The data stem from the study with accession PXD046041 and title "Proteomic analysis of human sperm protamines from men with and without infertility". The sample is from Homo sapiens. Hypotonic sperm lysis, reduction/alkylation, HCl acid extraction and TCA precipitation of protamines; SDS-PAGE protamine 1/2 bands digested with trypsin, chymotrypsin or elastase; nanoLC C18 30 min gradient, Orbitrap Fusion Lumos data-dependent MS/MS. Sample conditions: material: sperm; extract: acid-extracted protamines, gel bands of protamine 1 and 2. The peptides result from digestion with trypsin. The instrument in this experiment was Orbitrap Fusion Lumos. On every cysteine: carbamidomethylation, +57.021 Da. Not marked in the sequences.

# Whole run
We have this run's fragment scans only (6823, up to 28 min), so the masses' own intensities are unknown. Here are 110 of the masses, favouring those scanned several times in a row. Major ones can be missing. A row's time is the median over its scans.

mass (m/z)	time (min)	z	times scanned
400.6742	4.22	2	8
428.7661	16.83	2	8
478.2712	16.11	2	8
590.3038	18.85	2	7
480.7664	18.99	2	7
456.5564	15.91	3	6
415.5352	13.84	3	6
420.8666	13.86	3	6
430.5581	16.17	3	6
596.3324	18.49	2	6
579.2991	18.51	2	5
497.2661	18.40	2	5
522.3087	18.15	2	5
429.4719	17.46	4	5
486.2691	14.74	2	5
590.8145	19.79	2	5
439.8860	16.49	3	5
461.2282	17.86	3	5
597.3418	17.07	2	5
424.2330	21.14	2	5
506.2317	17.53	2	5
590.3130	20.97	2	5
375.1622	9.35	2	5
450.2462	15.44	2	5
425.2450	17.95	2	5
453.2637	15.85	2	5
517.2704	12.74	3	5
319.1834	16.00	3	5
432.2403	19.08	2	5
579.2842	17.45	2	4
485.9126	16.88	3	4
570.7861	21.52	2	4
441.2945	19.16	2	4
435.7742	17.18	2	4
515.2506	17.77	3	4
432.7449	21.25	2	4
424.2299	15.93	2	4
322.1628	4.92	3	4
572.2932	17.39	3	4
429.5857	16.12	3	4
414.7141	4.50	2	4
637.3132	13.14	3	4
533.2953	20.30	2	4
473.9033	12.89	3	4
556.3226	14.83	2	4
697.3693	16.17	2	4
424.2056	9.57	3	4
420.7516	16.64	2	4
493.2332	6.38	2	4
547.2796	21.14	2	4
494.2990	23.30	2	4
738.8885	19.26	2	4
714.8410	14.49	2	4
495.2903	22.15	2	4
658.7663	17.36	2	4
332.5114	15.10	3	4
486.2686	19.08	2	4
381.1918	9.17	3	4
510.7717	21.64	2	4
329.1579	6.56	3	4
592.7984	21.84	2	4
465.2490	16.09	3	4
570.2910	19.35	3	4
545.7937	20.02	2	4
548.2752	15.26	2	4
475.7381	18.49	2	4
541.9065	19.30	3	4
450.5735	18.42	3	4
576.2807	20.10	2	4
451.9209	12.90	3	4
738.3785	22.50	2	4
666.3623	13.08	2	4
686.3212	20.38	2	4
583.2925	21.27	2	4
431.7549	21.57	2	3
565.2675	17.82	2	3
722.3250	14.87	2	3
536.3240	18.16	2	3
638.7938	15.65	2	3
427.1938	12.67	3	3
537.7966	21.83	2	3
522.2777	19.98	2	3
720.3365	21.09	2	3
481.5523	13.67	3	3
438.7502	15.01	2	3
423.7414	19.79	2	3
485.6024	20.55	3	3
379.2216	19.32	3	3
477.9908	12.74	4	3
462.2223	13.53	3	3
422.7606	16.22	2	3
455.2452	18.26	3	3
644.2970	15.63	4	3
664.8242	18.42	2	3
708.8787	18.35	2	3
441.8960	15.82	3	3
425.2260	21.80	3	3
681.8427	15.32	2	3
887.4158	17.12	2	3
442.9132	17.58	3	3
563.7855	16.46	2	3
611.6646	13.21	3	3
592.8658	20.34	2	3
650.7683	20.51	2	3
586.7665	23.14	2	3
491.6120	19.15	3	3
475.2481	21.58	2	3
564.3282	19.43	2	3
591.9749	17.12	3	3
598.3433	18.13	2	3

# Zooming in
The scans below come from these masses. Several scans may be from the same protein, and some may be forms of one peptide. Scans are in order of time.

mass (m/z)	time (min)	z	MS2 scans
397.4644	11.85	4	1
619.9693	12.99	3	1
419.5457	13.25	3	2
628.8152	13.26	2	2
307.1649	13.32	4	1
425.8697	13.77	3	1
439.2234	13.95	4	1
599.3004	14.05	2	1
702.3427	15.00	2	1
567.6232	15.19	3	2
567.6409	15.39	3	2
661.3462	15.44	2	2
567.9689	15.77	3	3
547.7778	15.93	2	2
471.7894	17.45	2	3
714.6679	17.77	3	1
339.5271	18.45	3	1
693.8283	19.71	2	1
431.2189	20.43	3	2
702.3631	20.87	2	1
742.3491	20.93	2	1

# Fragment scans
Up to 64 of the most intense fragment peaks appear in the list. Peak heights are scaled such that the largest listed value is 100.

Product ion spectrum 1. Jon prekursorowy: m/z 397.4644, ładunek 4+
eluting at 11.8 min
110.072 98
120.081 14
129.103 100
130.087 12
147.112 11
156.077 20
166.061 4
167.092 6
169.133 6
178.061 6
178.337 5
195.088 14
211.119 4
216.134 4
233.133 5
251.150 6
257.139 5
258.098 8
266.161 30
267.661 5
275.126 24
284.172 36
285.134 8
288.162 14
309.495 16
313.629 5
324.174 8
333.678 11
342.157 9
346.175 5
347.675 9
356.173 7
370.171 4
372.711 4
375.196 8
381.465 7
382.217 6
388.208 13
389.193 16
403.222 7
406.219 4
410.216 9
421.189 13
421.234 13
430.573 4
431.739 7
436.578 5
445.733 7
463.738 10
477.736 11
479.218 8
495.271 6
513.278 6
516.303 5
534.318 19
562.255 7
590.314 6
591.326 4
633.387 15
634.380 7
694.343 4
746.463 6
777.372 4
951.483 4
Peak annotations: 147.11 = y(1) +K, 284.17 = y(2) +H, 421.23 = y(3) +H, 211.12 = y(3)++, 534.32 = y(4) +I, 267.66 = y(4)++, 633.39 = y(5) +V, 746.46 = y(6) +I, 216.13 = b(2) +SK, 410.22 = b(4) +GH, 694.34 = b(6) +FH, 347.68 = b(6)++, 421.19 = b(7)++ +M[Oxidation], 477.74 = b(8)++ +I, 129.10 = y(1)-H2O, 130.09 = y(1)-NH3, 266.16 = y(2)-H2O, 403.22 = y(3)-H2O, 516.30 = y(4)-H2O, 382.22 = a(4), 381.47 = p-CH4SO++++, 342.16 = internal-GHF, 388.21 = internal-IHH, 479.22 = internal-GHFH, 110.07 = immonium H, 120.08 = immonium F
Proposed peptide: SKGHFHM[Oxidation]IVIHHK
ID confidence: near certain
Source protein: Semenogelin-2 (SEMG2, Q02383)

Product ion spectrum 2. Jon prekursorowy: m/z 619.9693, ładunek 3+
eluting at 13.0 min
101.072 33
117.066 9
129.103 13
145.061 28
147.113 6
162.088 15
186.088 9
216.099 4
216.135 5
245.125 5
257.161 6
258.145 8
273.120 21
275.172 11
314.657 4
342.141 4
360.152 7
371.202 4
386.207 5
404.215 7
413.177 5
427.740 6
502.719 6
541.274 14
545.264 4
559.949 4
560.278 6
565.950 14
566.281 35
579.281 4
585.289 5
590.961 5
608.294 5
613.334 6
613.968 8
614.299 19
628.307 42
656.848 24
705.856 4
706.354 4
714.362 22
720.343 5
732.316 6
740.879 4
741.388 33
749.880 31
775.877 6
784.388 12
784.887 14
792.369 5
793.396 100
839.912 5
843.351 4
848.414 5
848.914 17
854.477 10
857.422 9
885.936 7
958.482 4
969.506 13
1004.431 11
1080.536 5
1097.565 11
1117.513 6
Peak annotations: 147.11 = y(1) +K, 275.17 = y(2) +Q, 404.22 = y(3) +E, 541.27 = y(4) +H, 628.31 = y(5) +S, 314.66 = y(5)++, 741.39 = y(6) +L, 371.20 = y(6)++, 854.48 = y(7) +L, 427.74 = y(7)++, 969.51 = y(8) +D, 1097.57 = y(9) +Q, 613.33 = y(10)++ +K, 656.85 = y(11)++ +S, 714.36 = y(12)++ +D, 749.88 = y(13)++ +A, 793.40 = y(14)++ +S, 857.42 = y(15)++ +Q, 885.94 = y(16)++ +G, 590.96 = y(16)+++, 145.06 = b(2) +SG, 273.12 = b(3) +Q, 360.15 = b(4) +S, 1004.43 = b(10), 502.72 = b(10)++, 1117.51 = b(11) +L, 792.37 = b(15)++, 129.10 = y(1)-H2O, 257.16 = y(2)-H2O, 258.15 = y(2)-NH3, 386.21 = y(3)-H2O, 1080.54 = y(9)-NH3, 740.88 = y(13)-H2O++, 784.39 = y(14)-H2O++, 784.89 = y(14)-NH3++, 848.41 = y(15)-H2O++, 848.91 = y(15)-NH3++, 342.14 = b(4)-H2O, 413.18 = b(5)-H2O, 117.07 = a(2), 245.13 = a(3), 613.97 = p-H2O+++, 614.30 = p-NH3+++, 186.09 = internal-GQ, 216.10 = internal-QS, 216.14 = internal-SK, 101.07 = immonium Q
Proposed peptide: SGQSADSKQDLLSHEQK
ID confidence: near certain
Source protein: Semenogelin-2 (SEMG2, Q02383)

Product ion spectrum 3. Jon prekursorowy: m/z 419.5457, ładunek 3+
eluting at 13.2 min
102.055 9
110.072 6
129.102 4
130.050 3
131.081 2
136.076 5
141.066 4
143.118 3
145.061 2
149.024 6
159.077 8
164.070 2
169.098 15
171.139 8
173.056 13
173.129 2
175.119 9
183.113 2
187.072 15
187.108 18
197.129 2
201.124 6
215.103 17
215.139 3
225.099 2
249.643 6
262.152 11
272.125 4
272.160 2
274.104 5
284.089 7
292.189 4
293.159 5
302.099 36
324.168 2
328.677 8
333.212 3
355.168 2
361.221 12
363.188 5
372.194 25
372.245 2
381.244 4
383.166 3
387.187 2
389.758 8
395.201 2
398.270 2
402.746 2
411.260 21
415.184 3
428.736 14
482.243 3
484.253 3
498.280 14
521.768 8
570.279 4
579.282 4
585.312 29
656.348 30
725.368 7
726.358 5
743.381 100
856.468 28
Peak annotations: 175.12 = y(1) +R, 262.15 = y(2) +S, 361.22 = y(3) +V, 498.28 = y(4) +H, 249.64 = y(4)++, 585.31 = y(5) +S, 293.16 = y(5)++, 656.35 = y(6) +A, 328.68 = y(6)++, 743.38 = y(7) +S, 372.19 = y(7)++, 856.47 = y(8) +I, 428.74 = y(8)++, 521.77 = y(10)++ +GE, 579.28 = y(11)++ +D, 215.10 = b(2) +VD, 272.13 = b(3) +G, 725.37 = y(7)-H2O, 726.36 = y(7)-NH3, 363.19 = y(7)-H2O++, 484.25 = y(9)-H2O++, 570.28 = y(11)-H2O++, 187.11 = a(2), 131.08 = internal-SA-CO, 141.07 = internal-SA-H2O, 145.06 = internal-DG-CO, 159.08 = internal-SA, 173.06 = internal-DG, 173.13 = internal-IS-CO, 183.11 = internal-IS-H2O, 187.07 = internal-GE, 201.12 = internal-IS, 225.10 = internal-SH, 272.16 = internal-ISA, 284.09 = internal-DGE-H2O, 302.10 = internal-DGE, 324.17 = internal-SHV, 383.17 = internal-SASH, 387.19 = internal-GEIS, 415.18 = internal-DGEI, 102.06 = immonium E, 110.07 = immonium H
Proposed peptide: VDGEISASHVSR
ID confidence: near certain
Source protein: Ropporin-1A (ROPN1, Q9HAT0)

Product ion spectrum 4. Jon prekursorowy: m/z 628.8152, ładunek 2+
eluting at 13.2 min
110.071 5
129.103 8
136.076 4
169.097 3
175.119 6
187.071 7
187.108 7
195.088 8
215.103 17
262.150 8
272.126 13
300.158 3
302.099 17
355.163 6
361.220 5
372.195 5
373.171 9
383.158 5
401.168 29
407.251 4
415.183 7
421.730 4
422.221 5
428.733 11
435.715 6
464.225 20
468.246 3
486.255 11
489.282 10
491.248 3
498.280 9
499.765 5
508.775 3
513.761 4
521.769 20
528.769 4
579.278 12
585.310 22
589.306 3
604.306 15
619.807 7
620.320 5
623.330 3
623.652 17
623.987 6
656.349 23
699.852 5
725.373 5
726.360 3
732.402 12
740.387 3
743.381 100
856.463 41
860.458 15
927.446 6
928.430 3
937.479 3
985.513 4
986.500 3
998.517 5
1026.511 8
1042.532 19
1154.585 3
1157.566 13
The same neutral mass as scan 3, in a different charge state and at about the same time. Shared peaks include that scan's y(5), y(6), y(7), y(7)++, y(8), y(8)++, y(10)++ and y(11)++.
Peak annotations: 175.12 = y(1) +R, 262.15 = y(2) +S, 361.22 = y(3) +V, 498.28 = y(4) +H, 585.31 = y(5) +S, 656.35 = y(6) +A, 743.38 = y(7) +S, 372.20 = y(7)++, 856.46 = y(8) +I, 428.73 = y(8)++, 985.51 = y(9) +E, 1042.53 = y(10) +G, 521.77 = y(10)++, 1157.57 = y(11) +D, 579.28 = y(11)++, 215.10 = b(2) +VD, 272.13 = b(3) +G, 401.17 = b(4) +E, 725.37 = y(7)-H2O, 726.36 = y(7)-NH3, 383.16 = b(4)-H2O, 187.11 = a(2), 373.17 = a(4), 619.81 = p-H2O++, 187.07 = internal-GE, 300.16 = internal-GEI, 302.10 = internal-DGE, 415.18 = internal-DGEI, 110.07 = immonium H
Proposed peptide: VDGEISASHVSR
ID confidence: near certain
Source protein: Ropporin-1A (ROPN1, Q9HAT0)
Probably mixed in: RLHYGENGVQKDVSQR (3+), giving 407.25 = b(3), 489.28 = y(4), 604.31 = y(5), 732.40 = y(6), 860.46 = y(7), 927.45 = b(8), 1026.51 = b(9)

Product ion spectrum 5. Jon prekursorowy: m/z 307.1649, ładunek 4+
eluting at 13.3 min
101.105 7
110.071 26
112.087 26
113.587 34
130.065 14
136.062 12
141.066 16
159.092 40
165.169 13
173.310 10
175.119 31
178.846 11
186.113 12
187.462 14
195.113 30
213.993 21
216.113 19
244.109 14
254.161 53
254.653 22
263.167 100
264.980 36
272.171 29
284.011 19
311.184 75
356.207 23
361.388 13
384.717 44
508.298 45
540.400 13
Peak annotations: 175.12 = y(1) +R, 272.17 = y(2) +P, 263.17 = y(4)++ +PR, 356.21 = y(5)++ +W, 384.72 = y(6)++ +G, 254.16 = b(2) +RP, 311.18 = b(3) +G, 508.30 = y(4)-NH3, 254.65 = y(4)-NH3++, 216.11 = internal-GW-CO, 244.11 = internal-GW, 112.09 = immonium R-NH3, 159.09 = immonium W
Proposed peptide: RPGM[Oxidation]GWPRPR
ID confidence: near certain
Source protein: PIK3R3 upstream open reading frame protein (P3R3URF, A0A087WWA1)

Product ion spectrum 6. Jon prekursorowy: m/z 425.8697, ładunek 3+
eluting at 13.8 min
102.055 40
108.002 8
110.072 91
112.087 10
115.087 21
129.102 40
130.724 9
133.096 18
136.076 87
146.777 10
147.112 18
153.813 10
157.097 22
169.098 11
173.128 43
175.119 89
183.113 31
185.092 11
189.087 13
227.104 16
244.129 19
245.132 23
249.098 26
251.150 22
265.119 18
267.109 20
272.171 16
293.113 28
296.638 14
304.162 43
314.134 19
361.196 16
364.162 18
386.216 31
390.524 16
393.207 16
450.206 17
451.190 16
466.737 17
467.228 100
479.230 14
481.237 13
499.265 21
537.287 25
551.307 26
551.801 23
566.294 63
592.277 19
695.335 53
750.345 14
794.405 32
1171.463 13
Peak annotations: none
Proposed peptide: no reliable match

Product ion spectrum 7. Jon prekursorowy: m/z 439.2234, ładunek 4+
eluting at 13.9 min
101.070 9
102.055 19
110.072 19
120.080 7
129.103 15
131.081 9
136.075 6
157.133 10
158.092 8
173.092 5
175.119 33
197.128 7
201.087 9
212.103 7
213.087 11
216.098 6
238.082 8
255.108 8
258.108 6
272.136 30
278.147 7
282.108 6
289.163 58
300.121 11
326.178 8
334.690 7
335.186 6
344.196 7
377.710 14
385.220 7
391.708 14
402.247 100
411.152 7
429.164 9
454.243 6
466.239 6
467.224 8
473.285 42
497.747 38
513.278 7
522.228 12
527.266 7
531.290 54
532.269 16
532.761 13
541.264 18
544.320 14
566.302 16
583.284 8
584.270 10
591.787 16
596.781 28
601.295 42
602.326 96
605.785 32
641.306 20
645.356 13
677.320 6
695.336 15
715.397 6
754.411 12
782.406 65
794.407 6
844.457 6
Peak annotations: 175.12 = y(1) +R, 289.16 = y(2) +N, 402.25 = y(3) +I, 473.29 = y(4) +A, 544.32 = y(5) +A, 645.36 = b(5), 782.41 = b(6) +H, 391.71 = b(6)++, 497.75 = b(8)++ +PD, 541.26 = b(9)++ +S, 605.79 = b(10)++ +E, 641.31 = b(11)++ +A, 527.27 = b(14)+++ +AIN, 158.09 = y(1)-NH3, 272.14 = y(2)-NH3, 385.22 = y(3)-NH3, 677.32 = y(12)-NH3++, 120.08 = b(2)-NH3++, 596.78 = b(10)-H2O++, 754.41 = a(6), 173.09 = internal-EA-CO, 201.09 = internal-EA, 213.09 = internal-PD, 282.11 = internal-PDS-H2O, 300.12 = internal-PDS, 429.16 = internal-PDSE, 101.07 = immonium Q, 102.06 = immonium E, 110.07 = immonium H
Proposed peptide: VRQNFHPDSEAAINR
ID confidence: near certain
Source protein: Ferritin, mitochondrial (FTMT, Q8N4E7)
Probably mixed in: NTKQEIAEINR (3+), giving 216.10 = b(2), 344.20 = b(3), 531.29 = y(4), 601.30 = b(5), 602.33 = y(5), 844.46 = y(7)

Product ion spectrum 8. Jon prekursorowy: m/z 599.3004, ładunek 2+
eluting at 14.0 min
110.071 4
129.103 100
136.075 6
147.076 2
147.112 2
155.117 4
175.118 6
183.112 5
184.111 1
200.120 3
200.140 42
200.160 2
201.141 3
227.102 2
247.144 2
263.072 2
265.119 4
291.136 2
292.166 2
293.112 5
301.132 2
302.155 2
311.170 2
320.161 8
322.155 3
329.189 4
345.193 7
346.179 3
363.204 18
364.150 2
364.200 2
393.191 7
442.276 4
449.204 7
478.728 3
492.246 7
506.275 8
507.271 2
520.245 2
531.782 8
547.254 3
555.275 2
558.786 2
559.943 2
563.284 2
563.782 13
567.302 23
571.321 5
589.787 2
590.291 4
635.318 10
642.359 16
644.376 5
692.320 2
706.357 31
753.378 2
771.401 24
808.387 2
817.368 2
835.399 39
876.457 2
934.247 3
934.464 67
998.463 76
Peak annotations: 175.12 = y(1) +R, 322.16 = y(2) +M[Oxidation], 393.19 = y(3) +A, 506.28 = y(4) +L, 635.32 = y(5) +E, 706.36 = y(6) +A, 835.40 = y(7) +E, 998.46 = y(8) +Y, 563.78 = y(9)++ +K, 200.14 = b(2) +AK, 363.20 = b(3) +Y, 492.25 = b(4) +E, 563.28 = b(5) +A, 692.32 = b(6) +E, 442.28 = y(4)-CH4SO, 571.32 = y(5)-CH4SO, 642.36 = y(6)-CH4SO, 771.40 = y(7)-CH4SO, 934.46 = y(8)-CH4SO, 531.78 = y(9)-CH4SO++, 183.11 = b(2)-NH3, 345.19 = b(3)-H2O, 346.18 = b(3)-NH3, 567.30 = p-CH4SO++, 590.29 = p-H2O++, 265.12 = internal-YE-CO, 292.17 = internal-KY, 293.11 = internal-YE, 364.15 = internal-YEA, 136.08 = immonium Y, 201.14 = b(2) isotope
Proposed peptide: AKYEAELAM[Oxidation]R
ID confidence: near certain
Source protein: Keratin, type I cuticular Ha2 (KRT32, Q14532) (or a close relative), a common contaminant

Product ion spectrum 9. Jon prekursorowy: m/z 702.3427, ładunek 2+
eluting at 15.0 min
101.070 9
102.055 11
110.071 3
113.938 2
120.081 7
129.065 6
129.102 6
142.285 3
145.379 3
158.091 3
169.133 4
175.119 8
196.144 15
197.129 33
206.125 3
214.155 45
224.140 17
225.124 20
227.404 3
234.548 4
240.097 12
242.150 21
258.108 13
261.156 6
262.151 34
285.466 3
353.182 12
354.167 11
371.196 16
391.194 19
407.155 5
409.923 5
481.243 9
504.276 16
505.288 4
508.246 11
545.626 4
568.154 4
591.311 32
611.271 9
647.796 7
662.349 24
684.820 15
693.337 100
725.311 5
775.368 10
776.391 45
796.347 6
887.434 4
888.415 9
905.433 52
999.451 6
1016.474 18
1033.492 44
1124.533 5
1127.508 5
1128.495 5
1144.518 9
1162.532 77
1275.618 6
Peak annotations: 175.12 = y(1) +R, 262.15 = y(2) +S, 391.19 = y(3) +E, 504.28 = y(4) +L, 591.31 = y(5) +S, 662.35 = y(6) +A, 776.39 = y(7) +N, 905.43 = y(8) +E, 1033.49 = y(9) +Q, 1162.53 = y(10) +E, 1275.62 = y(11) +L, 242.15 = b(2) +QL, 371.20 = b(3) +E, 158.09 = y(1)-NH3, 888.42 = y(8)-NH3, 1016.47 = y(9)-NH3, 508.25 = y(9)-H2O++, 1144.52 = y(10)-H2O, 224.14 = b(2)-H2O, 225.12 = b(2)-NH3, 353.18 = b(3)-H2O, 354.17 = b(3)-NH3, 481.24 = b(4)-H2O, 611.27 = b(5)-NH3, 725.31 = b(6)-NH3, 796.35 = b(7)-NH3, 1124.53 = b(10)-H2O, 101.07 = a(1), 214.16 = a(2), 693.34 = p-H2O++, 240.10 = internal-EQ-H2O, 258.11 = internal-EQ, 102.06 = immonium E
Proposed peptide: QLEQENASLESR
ID confidence: near certain
Source protein: Keratin, type I cuticular Ha5 (KRT35, Q92764) (or a close relative), a common contaminant

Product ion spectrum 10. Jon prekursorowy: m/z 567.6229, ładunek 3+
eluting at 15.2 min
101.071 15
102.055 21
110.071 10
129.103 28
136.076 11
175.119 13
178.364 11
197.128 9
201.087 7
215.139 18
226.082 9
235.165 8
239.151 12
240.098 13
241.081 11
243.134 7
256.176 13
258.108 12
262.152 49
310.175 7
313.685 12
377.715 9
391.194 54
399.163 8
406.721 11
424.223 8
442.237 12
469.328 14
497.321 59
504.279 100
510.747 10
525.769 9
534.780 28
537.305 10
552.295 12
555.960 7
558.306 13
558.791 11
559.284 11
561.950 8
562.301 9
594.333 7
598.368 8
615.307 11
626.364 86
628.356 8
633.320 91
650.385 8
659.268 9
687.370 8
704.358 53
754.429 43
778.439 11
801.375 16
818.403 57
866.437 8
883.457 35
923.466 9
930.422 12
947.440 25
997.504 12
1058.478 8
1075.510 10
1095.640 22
Peak annotations: 175.12 = y(1) +R, 262.15 = y(2) +S, 391.19 = y(3) +E, 504.28 = y(4) +L, 633.32 = y(5) +E, 704.36 = y(6) +A, 818.40 = y(7) +N, 947.44 = y(8) +E, 1075.51 = y(9) +Q, 256.18 = b(2) +VR, 497.32 = b(4) +QL, 626.36 = b(5) +E, 313.69 = b(5)++, 754.43 = b(6) +Q, 377.72 = b(6)++, 883.46 = b(7) +E, 442.24 = b(7)++, 997.50 = b(8) +N, 534.78 = b(9)++ +A, 615.31 = y(5)-H2O, 801.38 = y(7)-NH3, 930.42 = y(8)-NH3, 1058.48 = y(9)-NH3, 239.15 = b(2)-NH3, 866.44 = b(7)-NH3, 525.77 = b(9)-H2O++, 469.33 = a(4), 598.37 = a(5), 561.95 = p-NH3+++, 201.09 = internal-AE, 215.14 = internal-LE-CO, 240.10 = internal-EQ-H2O, 243.13 = internal-LE, 258.11 = internal-EQ, 101.07 = immonium Q, 102.06 = immonium E
Proposed peptide: VRQLEQENAELESR
ID confidence: near certain
Source protein: Keratin, type I cuticular Ha2 (KRT32, Q14532) (or a close relative), a common contaminant
Probably mixed in: SKQHLGGSQQLLNYK (3+), giving 310.18 = y(2), 424.22 = y(3), 537.31 = y(4), 594.33 = b(5), 650.39 = y(5), 923.47 = b(9)

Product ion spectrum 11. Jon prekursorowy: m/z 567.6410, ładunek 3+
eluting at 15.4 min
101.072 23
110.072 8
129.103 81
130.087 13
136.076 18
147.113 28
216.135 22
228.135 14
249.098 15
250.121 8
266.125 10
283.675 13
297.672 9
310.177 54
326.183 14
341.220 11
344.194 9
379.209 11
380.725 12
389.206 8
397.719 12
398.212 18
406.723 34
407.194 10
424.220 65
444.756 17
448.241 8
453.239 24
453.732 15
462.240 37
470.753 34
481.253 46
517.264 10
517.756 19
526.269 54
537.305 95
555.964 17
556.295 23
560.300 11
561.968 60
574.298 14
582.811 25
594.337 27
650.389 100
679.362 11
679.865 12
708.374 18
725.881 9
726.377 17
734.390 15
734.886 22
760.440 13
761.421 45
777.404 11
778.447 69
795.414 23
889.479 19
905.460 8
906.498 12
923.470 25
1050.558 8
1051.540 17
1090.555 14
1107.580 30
Peak annotations: 147.11 = y(1) +K, 310.18 = y(2) +Y, 424.22 = y(3) +N, 537.31 = y(4) +L, 650.39 = y(5) +L, 778.45 = y(6) +Q, 906.50 = y(7) +Q, 1050.56 = y(9) +GS, 1107.58 = y(10) +G, 679.36 = y(12)++ +HL, 216.14 = b(2) +SK, 344.19 = b(3) +Q, 481.25 = b(4) +H, 594.34 = b(5) +L, 297.67 = b(5)++, 326.18 = b(6)++ +G, 708.37 = b(7) +G, 795.41 = b(8) +S, 398.21 = b(8)++, 923.47 = b(9) +Q, 462.24 = b(9)++, 1051.54 = b(10) +Q, 526.27 = b(10)++, 582.81 = b(11)++ +L, 129.10 = y(1)-H2O, 130.09 = y(1)-NH3, 407.19 = y(3)-NH3, 761.42 = y(6)-NH3, 889.48 = y(7)-NH3, 1090.56 = y(10)-NH3, 734.39 = y(13)-H2O++, 734.89 = y(13)-NH3++, 777.40 = b(8)-H2O, 389.21 = b(8)-H2O++, 905.46 = b(9)-H2O, 453.24 = b(9)-H2O++, 517.26 = b(10)-H2O++, 517.76 = b(10)-NH3++, 574.30 = b(11)-NH3++, 561.97 = p-NH3+++, 228.14 = internal-LN, 266.13 = internal-QH, 341.22 = internal-LLN, 379.21 = internal-QHL, 101.07 = immonium Q, 110.07 = immonium H, 136.08 = immonium Y, 679.87 = y(12)++ isotope
Proposed peptide: SKQHLGGSQQLLNYK
ID confidence: near certain
Source protein: Semenogelin-2 (SEMG2, Q02383)

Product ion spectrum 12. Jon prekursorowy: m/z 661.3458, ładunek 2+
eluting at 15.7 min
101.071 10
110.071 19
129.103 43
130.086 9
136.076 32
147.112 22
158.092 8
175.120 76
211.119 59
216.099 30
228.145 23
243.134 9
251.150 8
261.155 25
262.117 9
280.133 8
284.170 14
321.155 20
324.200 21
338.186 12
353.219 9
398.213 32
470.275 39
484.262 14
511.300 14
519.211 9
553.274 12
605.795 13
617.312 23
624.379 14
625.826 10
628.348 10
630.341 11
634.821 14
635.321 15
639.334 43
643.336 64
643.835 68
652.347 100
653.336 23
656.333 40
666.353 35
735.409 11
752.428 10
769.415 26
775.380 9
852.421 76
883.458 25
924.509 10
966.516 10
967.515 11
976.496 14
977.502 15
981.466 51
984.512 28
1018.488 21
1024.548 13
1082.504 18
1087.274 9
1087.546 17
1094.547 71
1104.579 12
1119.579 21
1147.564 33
Peak annotations: 175.12 = y(1) +R, 338.19 = y(2) +Y, 553.27 = y(4) +NT, 666.35 = y(5) +I, 852.42 = y(7) +GE, 981.47 = y(8) +E, 1094.55 = y(9) +L, 625.83 = y(10)++ +R, 228.15 = b(2) +AR, 470.28 = b(4) +LE, 656.33 = b(6) +GE, 769.42 = b(7) +I, 883.46 = b(8) +N, 984.51 = b(9) +T, 1147.56 = b(10) +Y, 158.09 = y(1)-NH3, 321.16 = y(2)-NH3, 617.31 = y(10)-NH3++, 211.12 = b(2)-NH3, 324.20 = b(3)-NH3, 966.52 = b(9)-H2O, 1119.58 = a(10), 652.35 = p-H2O++, 216.10 = internal-NT, 243.13 = internal-LE, 136.08 = immonium Y, 967.52 = b(9)-H2O isotope
Proposed peptide: ARLEGEINTYR
ID confidence: near certain
Source protein: Keratin, type I cuticular Ha2 (KRT32, Q14532) (or a close relative), a common contaminant

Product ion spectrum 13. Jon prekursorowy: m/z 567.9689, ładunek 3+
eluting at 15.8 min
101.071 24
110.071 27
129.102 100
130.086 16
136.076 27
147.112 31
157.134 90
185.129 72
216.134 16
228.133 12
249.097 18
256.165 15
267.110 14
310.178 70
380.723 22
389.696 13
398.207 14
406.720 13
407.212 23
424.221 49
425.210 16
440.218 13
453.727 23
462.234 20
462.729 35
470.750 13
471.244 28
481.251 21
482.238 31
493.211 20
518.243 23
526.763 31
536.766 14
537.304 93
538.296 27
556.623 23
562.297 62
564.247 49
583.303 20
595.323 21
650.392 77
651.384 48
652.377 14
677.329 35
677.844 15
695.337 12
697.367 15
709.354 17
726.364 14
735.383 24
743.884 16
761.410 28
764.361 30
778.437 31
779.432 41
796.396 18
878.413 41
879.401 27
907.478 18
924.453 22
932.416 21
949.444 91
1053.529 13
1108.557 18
Relative to scan 11, this peptide measures about 0.98 Da heavier. Recurring here: that scan's b(2), y(1), y(2), y(3), y(4), y(5) and y(6). Moved by the same mass: scan 11's b(4) to 482.24, b(5) to 595.32, b(7) to 709.35, b(8) to 796.40, b(9) to 924.45.
Peak annotations: 147.11 = y(1) +K, 310.18 = y(2) +Y, 424.22 = y(3) +N, 537.30 = y(4) +L, 650.39 = y(5) +L, 778.44 = y(6) +Q, 743.88 = y(13)++, 216.13 = b(2) +SK, 482.24 = b(4) +Q[Deamidated]H, 595.32 = b(5) +L, 709.35 = b(7) +GG, 796.40 = b(8) +S, 924.45 = b(9) +Q, 462.73 = b(9)++, 526.76 = b(10)++ +Q, 583.30 = b(11)++ +L, 129.10 = y(1)-H2O, 130.09 = y(1)-NH3, 761.41 = y(6)-NH3, 735.38 = y(13)-NH3++, 389.70 = b(8)-H2O++, 453.73 = b(9)-H2O++, 518.24 = b(10)-NH3++, 562.30 = p-NH3+++, 228.13 = internal-LN, 267.11 = internal-Q[Deamidated]H, 101.07 = immonium Q, 110.07 = immonium H, 136.08 = immonium Y
Proposed peptide: SKQ[Deamidated]HLGGSQQLLNYK
ID confidence: toss-up
Could also be: SKQHLGGSQ[Deamidated]QLLNYK, long shot
The fragments leave the site open.
Source protein: Semenogelin-2 (SEMG2, Q02383)

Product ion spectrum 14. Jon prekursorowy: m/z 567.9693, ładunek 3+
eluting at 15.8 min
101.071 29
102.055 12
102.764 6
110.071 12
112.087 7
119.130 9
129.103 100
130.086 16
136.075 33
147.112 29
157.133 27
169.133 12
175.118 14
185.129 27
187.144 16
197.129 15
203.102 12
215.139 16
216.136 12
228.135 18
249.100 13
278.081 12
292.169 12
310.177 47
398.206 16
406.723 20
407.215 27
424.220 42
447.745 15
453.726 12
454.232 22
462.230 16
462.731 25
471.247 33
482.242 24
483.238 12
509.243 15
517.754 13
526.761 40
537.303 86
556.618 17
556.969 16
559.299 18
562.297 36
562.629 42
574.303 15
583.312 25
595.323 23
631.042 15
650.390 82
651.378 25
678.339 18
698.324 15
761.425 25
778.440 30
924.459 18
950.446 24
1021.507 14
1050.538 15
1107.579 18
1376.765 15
Against scan 11, the neutral mass is about 0.98 Da heavier. The peaks in common include that scan's y(1), y(2), y(3), y(4), y(5), y(6), y(9) and y(10). Shifted by that mass, divided by the ion's charge: that scan's b(4) to 482.24, b(5) to 595.32, b(9) to 924.46, b(9)++ to 462.73, b(10)++ to 526.76.
Peak annotations: 147.11 = y(1) +K, 310.18 = y(2) +Y, 424.22 = y(3) +N, 537.30 = y(4) +L, 650.39 = y(5) +L, 778.44 = y(6) +Q, 1050.54 = y(9) +GSQ, 1107.58 = y(10) +G, 216.14 = b(2) +SK, 482.24 = b(4) +Q[Deamidated]H, 595.32 = b(5) +L, 924.46 = b(9), 462.73 = b(9)++, 526.76 = b(10)++ +Q, 583.31 = b(11)++ +L, 129.10 = y(1)-H2O, 130.09 = y(1)-NH3, 761.43 = y(6)-NH3, 453.73 = b(9)-H2O++, 517.75 = b(10)-H2O++, 574.30 = b(11)-H2O++, 562.30 = p-NH3+++, 228.14 = internal-LN, 101.07 = immonium Q, 110.07 = immonium H, 136.08 = immonium Y, 562.63 = p-NH3+++ isotope
Proposed peptide: SKQ[Deamidated]HLGGSQQLLNYK
ID confidence: very likely
Source protein: Semenogelin-2 (SEMG2, Q02383)

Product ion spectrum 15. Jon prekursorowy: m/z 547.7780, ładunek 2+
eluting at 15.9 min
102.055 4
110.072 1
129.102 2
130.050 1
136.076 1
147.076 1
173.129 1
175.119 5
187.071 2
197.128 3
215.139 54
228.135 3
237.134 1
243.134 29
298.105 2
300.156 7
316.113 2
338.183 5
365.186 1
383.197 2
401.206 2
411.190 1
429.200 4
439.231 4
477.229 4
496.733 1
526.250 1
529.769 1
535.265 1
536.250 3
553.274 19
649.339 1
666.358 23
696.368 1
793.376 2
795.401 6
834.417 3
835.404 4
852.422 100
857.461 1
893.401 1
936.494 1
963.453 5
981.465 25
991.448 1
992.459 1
Compared with scan 12, this peptide measures about 227.14 Da lighter. Shared peaks include scan 12's y(1), y(2), y(4), y(5), y(7) and y(8). Shifted by that mass: that scan's b(4) to 243.13 (b(2) here), b(6) to 429.20 (b(4) here).
Peak annotations: 175.12 = y(1) +R, 338.18 = y(2) +Y, 439.23 = y(3) +T, 553.27 = y(4) +N, 666.36 = y(5) +I, 795.40 = y(6) +E, 852.42 = y(7) +G, 981.47 = y(8) +E, 243.13 = b(2) +LE, 300.16 = b(3) +G, 429.20 = b(4) +E, 535.27 = y(4)-H2O, 536.25 = y(4)-NH3, 834.42 = y(7)-H2O, 835.40 = y(7)-NH3, 963.45 = y(8)-H2O, 411.19 = b(4)-H2O, 215.14 = a(2), 401.21 = a(4), 187.07 = internal-EG, 228.14 = internal-IN, 298.11 = internal-EGE-H2O, 316.11 = internal-EGE, 102.06 = immonium E, 136.08 = immonium Y
Proposed peptide: LEGEINTYR
ID confidence: near certain
Source protein: Keratin, type I cuticular Ha2 (KRT32, Q14532) (or a close relative), a common contaminant

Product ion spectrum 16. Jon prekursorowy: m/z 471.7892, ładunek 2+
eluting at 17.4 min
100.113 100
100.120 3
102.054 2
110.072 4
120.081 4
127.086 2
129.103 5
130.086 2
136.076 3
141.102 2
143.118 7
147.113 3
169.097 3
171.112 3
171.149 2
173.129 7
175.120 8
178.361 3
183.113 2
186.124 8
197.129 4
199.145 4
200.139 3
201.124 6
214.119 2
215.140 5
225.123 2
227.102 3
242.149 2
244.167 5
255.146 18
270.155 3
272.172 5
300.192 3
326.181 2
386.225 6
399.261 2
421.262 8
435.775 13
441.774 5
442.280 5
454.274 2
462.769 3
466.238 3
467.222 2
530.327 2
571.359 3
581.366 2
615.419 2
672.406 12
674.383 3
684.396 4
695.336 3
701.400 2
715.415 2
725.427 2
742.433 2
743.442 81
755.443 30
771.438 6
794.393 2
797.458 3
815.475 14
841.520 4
Peak annotations: none
Proposed peptide: unidentified

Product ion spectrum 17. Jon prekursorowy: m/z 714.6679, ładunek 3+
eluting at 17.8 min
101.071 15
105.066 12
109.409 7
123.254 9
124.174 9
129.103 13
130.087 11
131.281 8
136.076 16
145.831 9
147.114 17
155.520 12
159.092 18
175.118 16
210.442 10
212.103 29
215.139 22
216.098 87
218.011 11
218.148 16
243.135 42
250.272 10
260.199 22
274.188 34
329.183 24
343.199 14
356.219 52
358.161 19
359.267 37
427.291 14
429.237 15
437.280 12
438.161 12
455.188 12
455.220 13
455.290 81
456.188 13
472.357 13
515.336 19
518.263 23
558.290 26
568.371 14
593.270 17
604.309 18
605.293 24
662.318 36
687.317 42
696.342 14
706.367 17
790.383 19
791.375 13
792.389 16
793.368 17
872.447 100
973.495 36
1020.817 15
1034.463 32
Peak annotations: 147.11 = y(1) +K, 218.15 = y(2) +A, 518.26 = y(5) +GQN[Deamidated], 605.29 = y(6) +S, 791.38 = y(7) +W, 1034.46 = y(9) +DQ, 687.32 = y(12)++ +PNQ, 216.10 = b(2) +SQ, 329.18 = b(3) +I, 558.29 = b(5) +QT, 129.10 = y(1)-H2O, 130.09 = y(1)-NH3, 343.20 = internal-IQT, 455.19 = internal-PNQD, 101.07 = immonium Q, 159.09 = immonium W
Proposed peptide: SQIQTPNPNQDQWSGQN[Deamidated]AK
ID confidence: likely
Could also be: SQIQTPNPNQDQWSGQ[Deamidated]NAK, long shot
The fragments leave the site open.
Source protein: Semenogelin-2 (SEMG2, Q02383)

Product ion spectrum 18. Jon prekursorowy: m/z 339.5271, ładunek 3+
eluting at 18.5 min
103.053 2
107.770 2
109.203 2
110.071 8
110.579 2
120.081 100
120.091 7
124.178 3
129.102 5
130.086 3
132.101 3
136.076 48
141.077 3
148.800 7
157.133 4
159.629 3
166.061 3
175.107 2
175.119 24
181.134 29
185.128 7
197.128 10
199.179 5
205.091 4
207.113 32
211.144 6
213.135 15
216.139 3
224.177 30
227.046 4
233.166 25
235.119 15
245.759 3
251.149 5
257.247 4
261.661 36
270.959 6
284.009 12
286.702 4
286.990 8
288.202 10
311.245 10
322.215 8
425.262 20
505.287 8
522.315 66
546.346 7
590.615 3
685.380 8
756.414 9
Peak annotations: 175.12 = y(1) +R, 288.20 = y(2) +L, 425.26 = y(3) +H, 213.14 = y(3)++, 522.32 = y(4) +P, 261.66 = y(4)++, 685.38 = y(5) +Y, 756.41 = y(6) +A, 505.29 = y(4)-NH3, 233.17 = a(2), 157.13 = internal-IA-CO, 185.13 = internal-IA, 235.12 = internal-PH, 251.15 = internal-HL, 110.07 = immonium H, 120.08 = immonium F, 136.08 = immonium Y
Proposed peptide: FIAYPHLR
ID confidence: near certain
Source protein: Cytochrome c oxidase subunit 6A1, mitochondrial (COX6A1, P12074)

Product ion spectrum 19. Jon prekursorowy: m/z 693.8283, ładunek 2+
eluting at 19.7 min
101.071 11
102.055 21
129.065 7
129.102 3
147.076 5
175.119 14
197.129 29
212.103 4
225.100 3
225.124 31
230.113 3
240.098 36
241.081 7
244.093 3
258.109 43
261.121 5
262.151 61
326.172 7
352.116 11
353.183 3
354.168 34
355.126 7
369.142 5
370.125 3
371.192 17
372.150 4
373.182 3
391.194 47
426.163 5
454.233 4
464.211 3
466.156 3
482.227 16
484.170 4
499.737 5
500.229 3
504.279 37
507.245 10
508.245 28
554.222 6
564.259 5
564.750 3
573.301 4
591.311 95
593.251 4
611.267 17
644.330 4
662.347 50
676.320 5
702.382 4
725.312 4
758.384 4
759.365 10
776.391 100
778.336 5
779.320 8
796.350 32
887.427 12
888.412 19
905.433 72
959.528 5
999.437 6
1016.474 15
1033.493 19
Compared with scan 9, this peptide measures about 17.03 Da lighter. Shared peaks include that scan's y(2), y(3), y(4), y(5), y(6), y(7), y(8) and y(9). Shifted by that mass: scan 9's b(2) to 225.12, b(3) to 354.17.
Peak annotations: 175.12 = y(1) +R, 262.15 = y(2) +S, 391.19 = y(3) +E, 504.28 = y(4) +L, 591.31 = y(5) +S, 662.35 = y(6) +A, 776.39 = y(7) +N, 905.43 = y(8) +E, 1033.49 = y(9) +Q, 225.12 = b(2) +[Gln->pyro-Glu]-QL, 354.17 = b(3) +E, 482.23 = b(4) +Q, 611.27 = b(5) +E, 725.31 = b(6) +N, 796.35 = b(7) +A, 373.18 = y(3)-H2O, 573.30 = y(5)-H2O, 758.38 = y(7)-H2O, 759.37 = y(7)-NH3, 887.43 = y(8)-H2O, 888.41 = y(8)-NH3, 1016.47 = y(9)-NH3, 508.25 = y(9)-H2O++, 464.21 = b(4)-H2O, 778.34 = b(7)-H2O, 779.32 = b(7)-NH3, 197.13 = a(2), 326.17 = a(3), 454.23 = a(4), 230.11 = internal-EQ-CO, 240.10 = internal-EQ-H2O, 244.09 = internal-EN, 258.11 = internal-EQ, 353.18 = internal-LEQ-H2O, 371.19 = internal-LEQ, 372.15 = internal-QEN, 101.07 = immonium Q, 102.06 = immonium E
Proposed peptide: [Gln->pyro-Glu]-QLEQENASLESR
ID confidence: near certain
Source protein: Keratin, type I cuticular Ha5 (KRT35, Q92764) (or a close relative), a common contaminant

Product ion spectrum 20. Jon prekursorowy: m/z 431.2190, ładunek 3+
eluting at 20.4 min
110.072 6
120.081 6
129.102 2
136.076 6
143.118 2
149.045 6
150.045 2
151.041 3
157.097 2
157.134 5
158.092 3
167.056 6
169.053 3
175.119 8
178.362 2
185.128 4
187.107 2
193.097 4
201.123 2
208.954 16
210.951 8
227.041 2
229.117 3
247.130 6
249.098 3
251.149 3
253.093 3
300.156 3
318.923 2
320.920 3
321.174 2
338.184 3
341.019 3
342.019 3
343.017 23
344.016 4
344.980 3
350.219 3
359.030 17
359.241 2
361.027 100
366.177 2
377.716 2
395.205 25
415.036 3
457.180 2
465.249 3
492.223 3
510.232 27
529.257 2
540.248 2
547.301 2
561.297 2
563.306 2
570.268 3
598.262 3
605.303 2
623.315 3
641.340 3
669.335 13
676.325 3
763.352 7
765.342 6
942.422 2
Peak annotations: 175.12 = y(1) +R, 338.18 = y(2) +Y, 395.21 = y(3) +G, 510.23 = y(4) +D, 623.32 = y(5) +L, 540.25 = y(9)++, 350.22 = b(3) +VLH, 465.25 = b(4) +D, 669.34 = b(6) +FG, 158.09 = y(1)-NH3, 492.22 = y(4)-H2O, 605.30 = y(5)-H2O, 641.34 = a(6), 366.18 = internal-LHD, 110.07 = immonium H, 120.08 = immonium F, 136.08 = immonium Y
Proposed peptide: VLHDFGLDGYR
ID confidence: near certain
Source protein: Sperm acrosome membrane-associated protein 3 (SPACA3, Q8IXA5)

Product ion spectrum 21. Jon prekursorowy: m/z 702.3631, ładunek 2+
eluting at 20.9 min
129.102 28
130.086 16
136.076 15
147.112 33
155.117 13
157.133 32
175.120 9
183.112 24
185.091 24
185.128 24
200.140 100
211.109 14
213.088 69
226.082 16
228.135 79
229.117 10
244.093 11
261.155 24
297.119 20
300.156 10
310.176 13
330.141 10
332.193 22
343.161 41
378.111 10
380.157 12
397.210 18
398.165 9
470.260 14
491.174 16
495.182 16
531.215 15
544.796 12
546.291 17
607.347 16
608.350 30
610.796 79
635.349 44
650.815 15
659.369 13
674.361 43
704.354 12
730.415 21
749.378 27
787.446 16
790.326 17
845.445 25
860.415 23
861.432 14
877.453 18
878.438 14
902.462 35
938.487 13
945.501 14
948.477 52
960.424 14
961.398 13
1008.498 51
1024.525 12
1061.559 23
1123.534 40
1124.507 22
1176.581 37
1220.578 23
Peak annotations: 147.11 = y(1) +K, 310.18 = y(2) +Y, 635.35 = y(5) +PDL, 749.38 = y(6) +N, 877.45 = y(7) +Q, 948.48 = y(8) +A, 1061.56 = y(9) +L, 1176.58 = y(10) +D, 228.14 = b(2) +NL, 343.16 = b(3) +D, 129.10 = y(1)-H2O, 130.09 = y(1)-NH3, 860.42 = y(7)-NH3, 211.11 = b(2)-NH3, 200.14 = a(2), 300.16 = internal-DLA, 136.08 = immonium Y
Proposed peptide: NLDLAQNPDLYK
ID confidence: near certain
Source protein: Uncharacterized protein SPEM3 (SPEM3, A0A1B0GUW6)

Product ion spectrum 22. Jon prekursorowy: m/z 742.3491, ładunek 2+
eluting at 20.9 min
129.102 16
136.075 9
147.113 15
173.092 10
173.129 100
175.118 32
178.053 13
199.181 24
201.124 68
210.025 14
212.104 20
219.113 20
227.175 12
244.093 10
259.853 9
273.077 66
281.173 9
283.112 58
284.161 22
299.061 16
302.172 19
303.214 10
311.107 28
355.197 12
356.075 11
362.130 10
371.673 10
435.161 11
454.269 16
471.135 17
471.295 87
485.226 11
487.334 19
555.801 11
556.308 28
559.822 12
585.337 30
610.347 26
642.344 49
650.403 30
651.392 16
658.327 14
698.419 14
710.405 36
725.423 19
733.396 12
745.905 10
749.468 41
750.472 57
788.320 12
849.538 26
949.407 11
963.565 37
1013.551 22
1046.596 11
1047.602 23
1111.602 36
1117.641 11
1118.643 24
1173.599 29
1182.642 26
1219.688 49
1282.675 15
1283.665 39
Peak annotations: 147.11 = y(1) +K, 471.30 = y(4) +PNL, 585.34 = y(5) +N, 698.42 = y(6) +L, 1013.55 = y(9) +SDL, 1173.60 = y(10) +C, 311.11 = b(2) +M[Oxidation]Y, 471.14 = b(3) +C, 129.10 = y(1)-H2O, 454.27 = y(4)-NH3, 949.41 = b(8)-CH4SO, 283.11 = a(2), 136.08 = immonium Y
Proposed peptide: M[Oxidation]YCSDLLNPNLK
ID confidence: near certain
Source protein: Sperm acrosome membrane-associated protein 3 (SPACA3, Q8IXA5)
Probably mixed in: TVTAM[Oxidation]DVVYALKR (2+), giving 175.12 = y(1), 201.12 = b(2), 302.17 = b(3), 303.21 = y(2), 487.33 = y(4), 650.40 = y(5), 749.47 = y(6), 963.57 = y(8), 1282.68 = y(11)

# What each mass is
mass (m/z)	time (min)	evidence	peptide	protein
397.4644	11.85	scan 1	SKGHFHM[Oxidation]IVIHHK	SEMG2
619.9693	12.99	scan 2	SGQSADSKQDLLSHEQK	SEMG2
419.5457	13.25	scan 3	VDGEISASHVSR	ROPN1
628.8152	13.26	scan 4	VDGEISASHVSR	ROPN1
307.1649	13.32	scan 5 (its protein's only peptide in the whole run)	RPGM[Oxidation]GWPRPR	P3R3URF (rests on one peptide)
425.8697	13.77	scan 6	not assigned	-
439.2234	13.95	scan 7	VRQNFHPDSEAAINR	FTMT
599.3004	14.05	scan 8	AKYEAELAM[Oxidation]R	KRT32 (or a close relative), a contaminant
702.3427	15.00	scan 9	QLEQENASLESR	KRT35 (or a close relative), a contaminant
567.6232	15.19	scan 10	VRQLEQENAELESR	KRT32 (or a close relative), a contaminant
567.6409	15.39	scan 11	SKQHLGGSQQLLNYK	SEMG2
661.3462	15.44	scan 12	ARLEGEINTYR	KRT32 (or a close relative), a contaminant
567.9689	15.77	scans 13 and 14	SKQ[Deamidated]HLGGSQQLLNYK	SEMG2
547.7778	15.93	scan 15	LEGEINTYR	KRT32 (or a close relative), a contaminant
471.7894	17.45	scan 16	not assigned	-
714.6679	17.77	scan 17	SQIQTPNPNQDQWSGQN[Deamidated]AK (site uncertain)	SEMG2
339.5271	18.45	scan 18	FIAYPHLR	COX6A1
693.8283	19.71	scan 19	[Gln->pyro-Glu]-QLEQENASLESR	KRT35 (or a close relative), a contaminant
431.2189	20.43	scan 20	VLHDFGLDGYR	SPACA3
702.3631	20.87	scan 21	NLDLAQNPDLYK	SPEM3
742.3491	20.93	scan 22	M[Oxidation]YCSDLLNPNLK	SPACA3

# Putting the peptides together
- Scans 1, 2, 11, 13, 14 and 17: 4 peptides of Semenogelin-2 (SEMG2, Q02383). These scans cover residues 96-110, 119-131, 506-524 and 527-543 of its 582 residues.
- Scans 8, 10, 12 and 15: 4 peptides of Keratin, type I cuticular Ha2 (KRT32, Q14532), a common contaminant. These scans cover residues 114-127, 183-192 and 387-397 of its 448 residues.
- Scans 20 and 22: 2 peptides of Sperm acrosome membrane-associated protein 3 (SPACA3, Q8IXA5). These scans cover residues 98-108 and 164-175 of its 215 residues.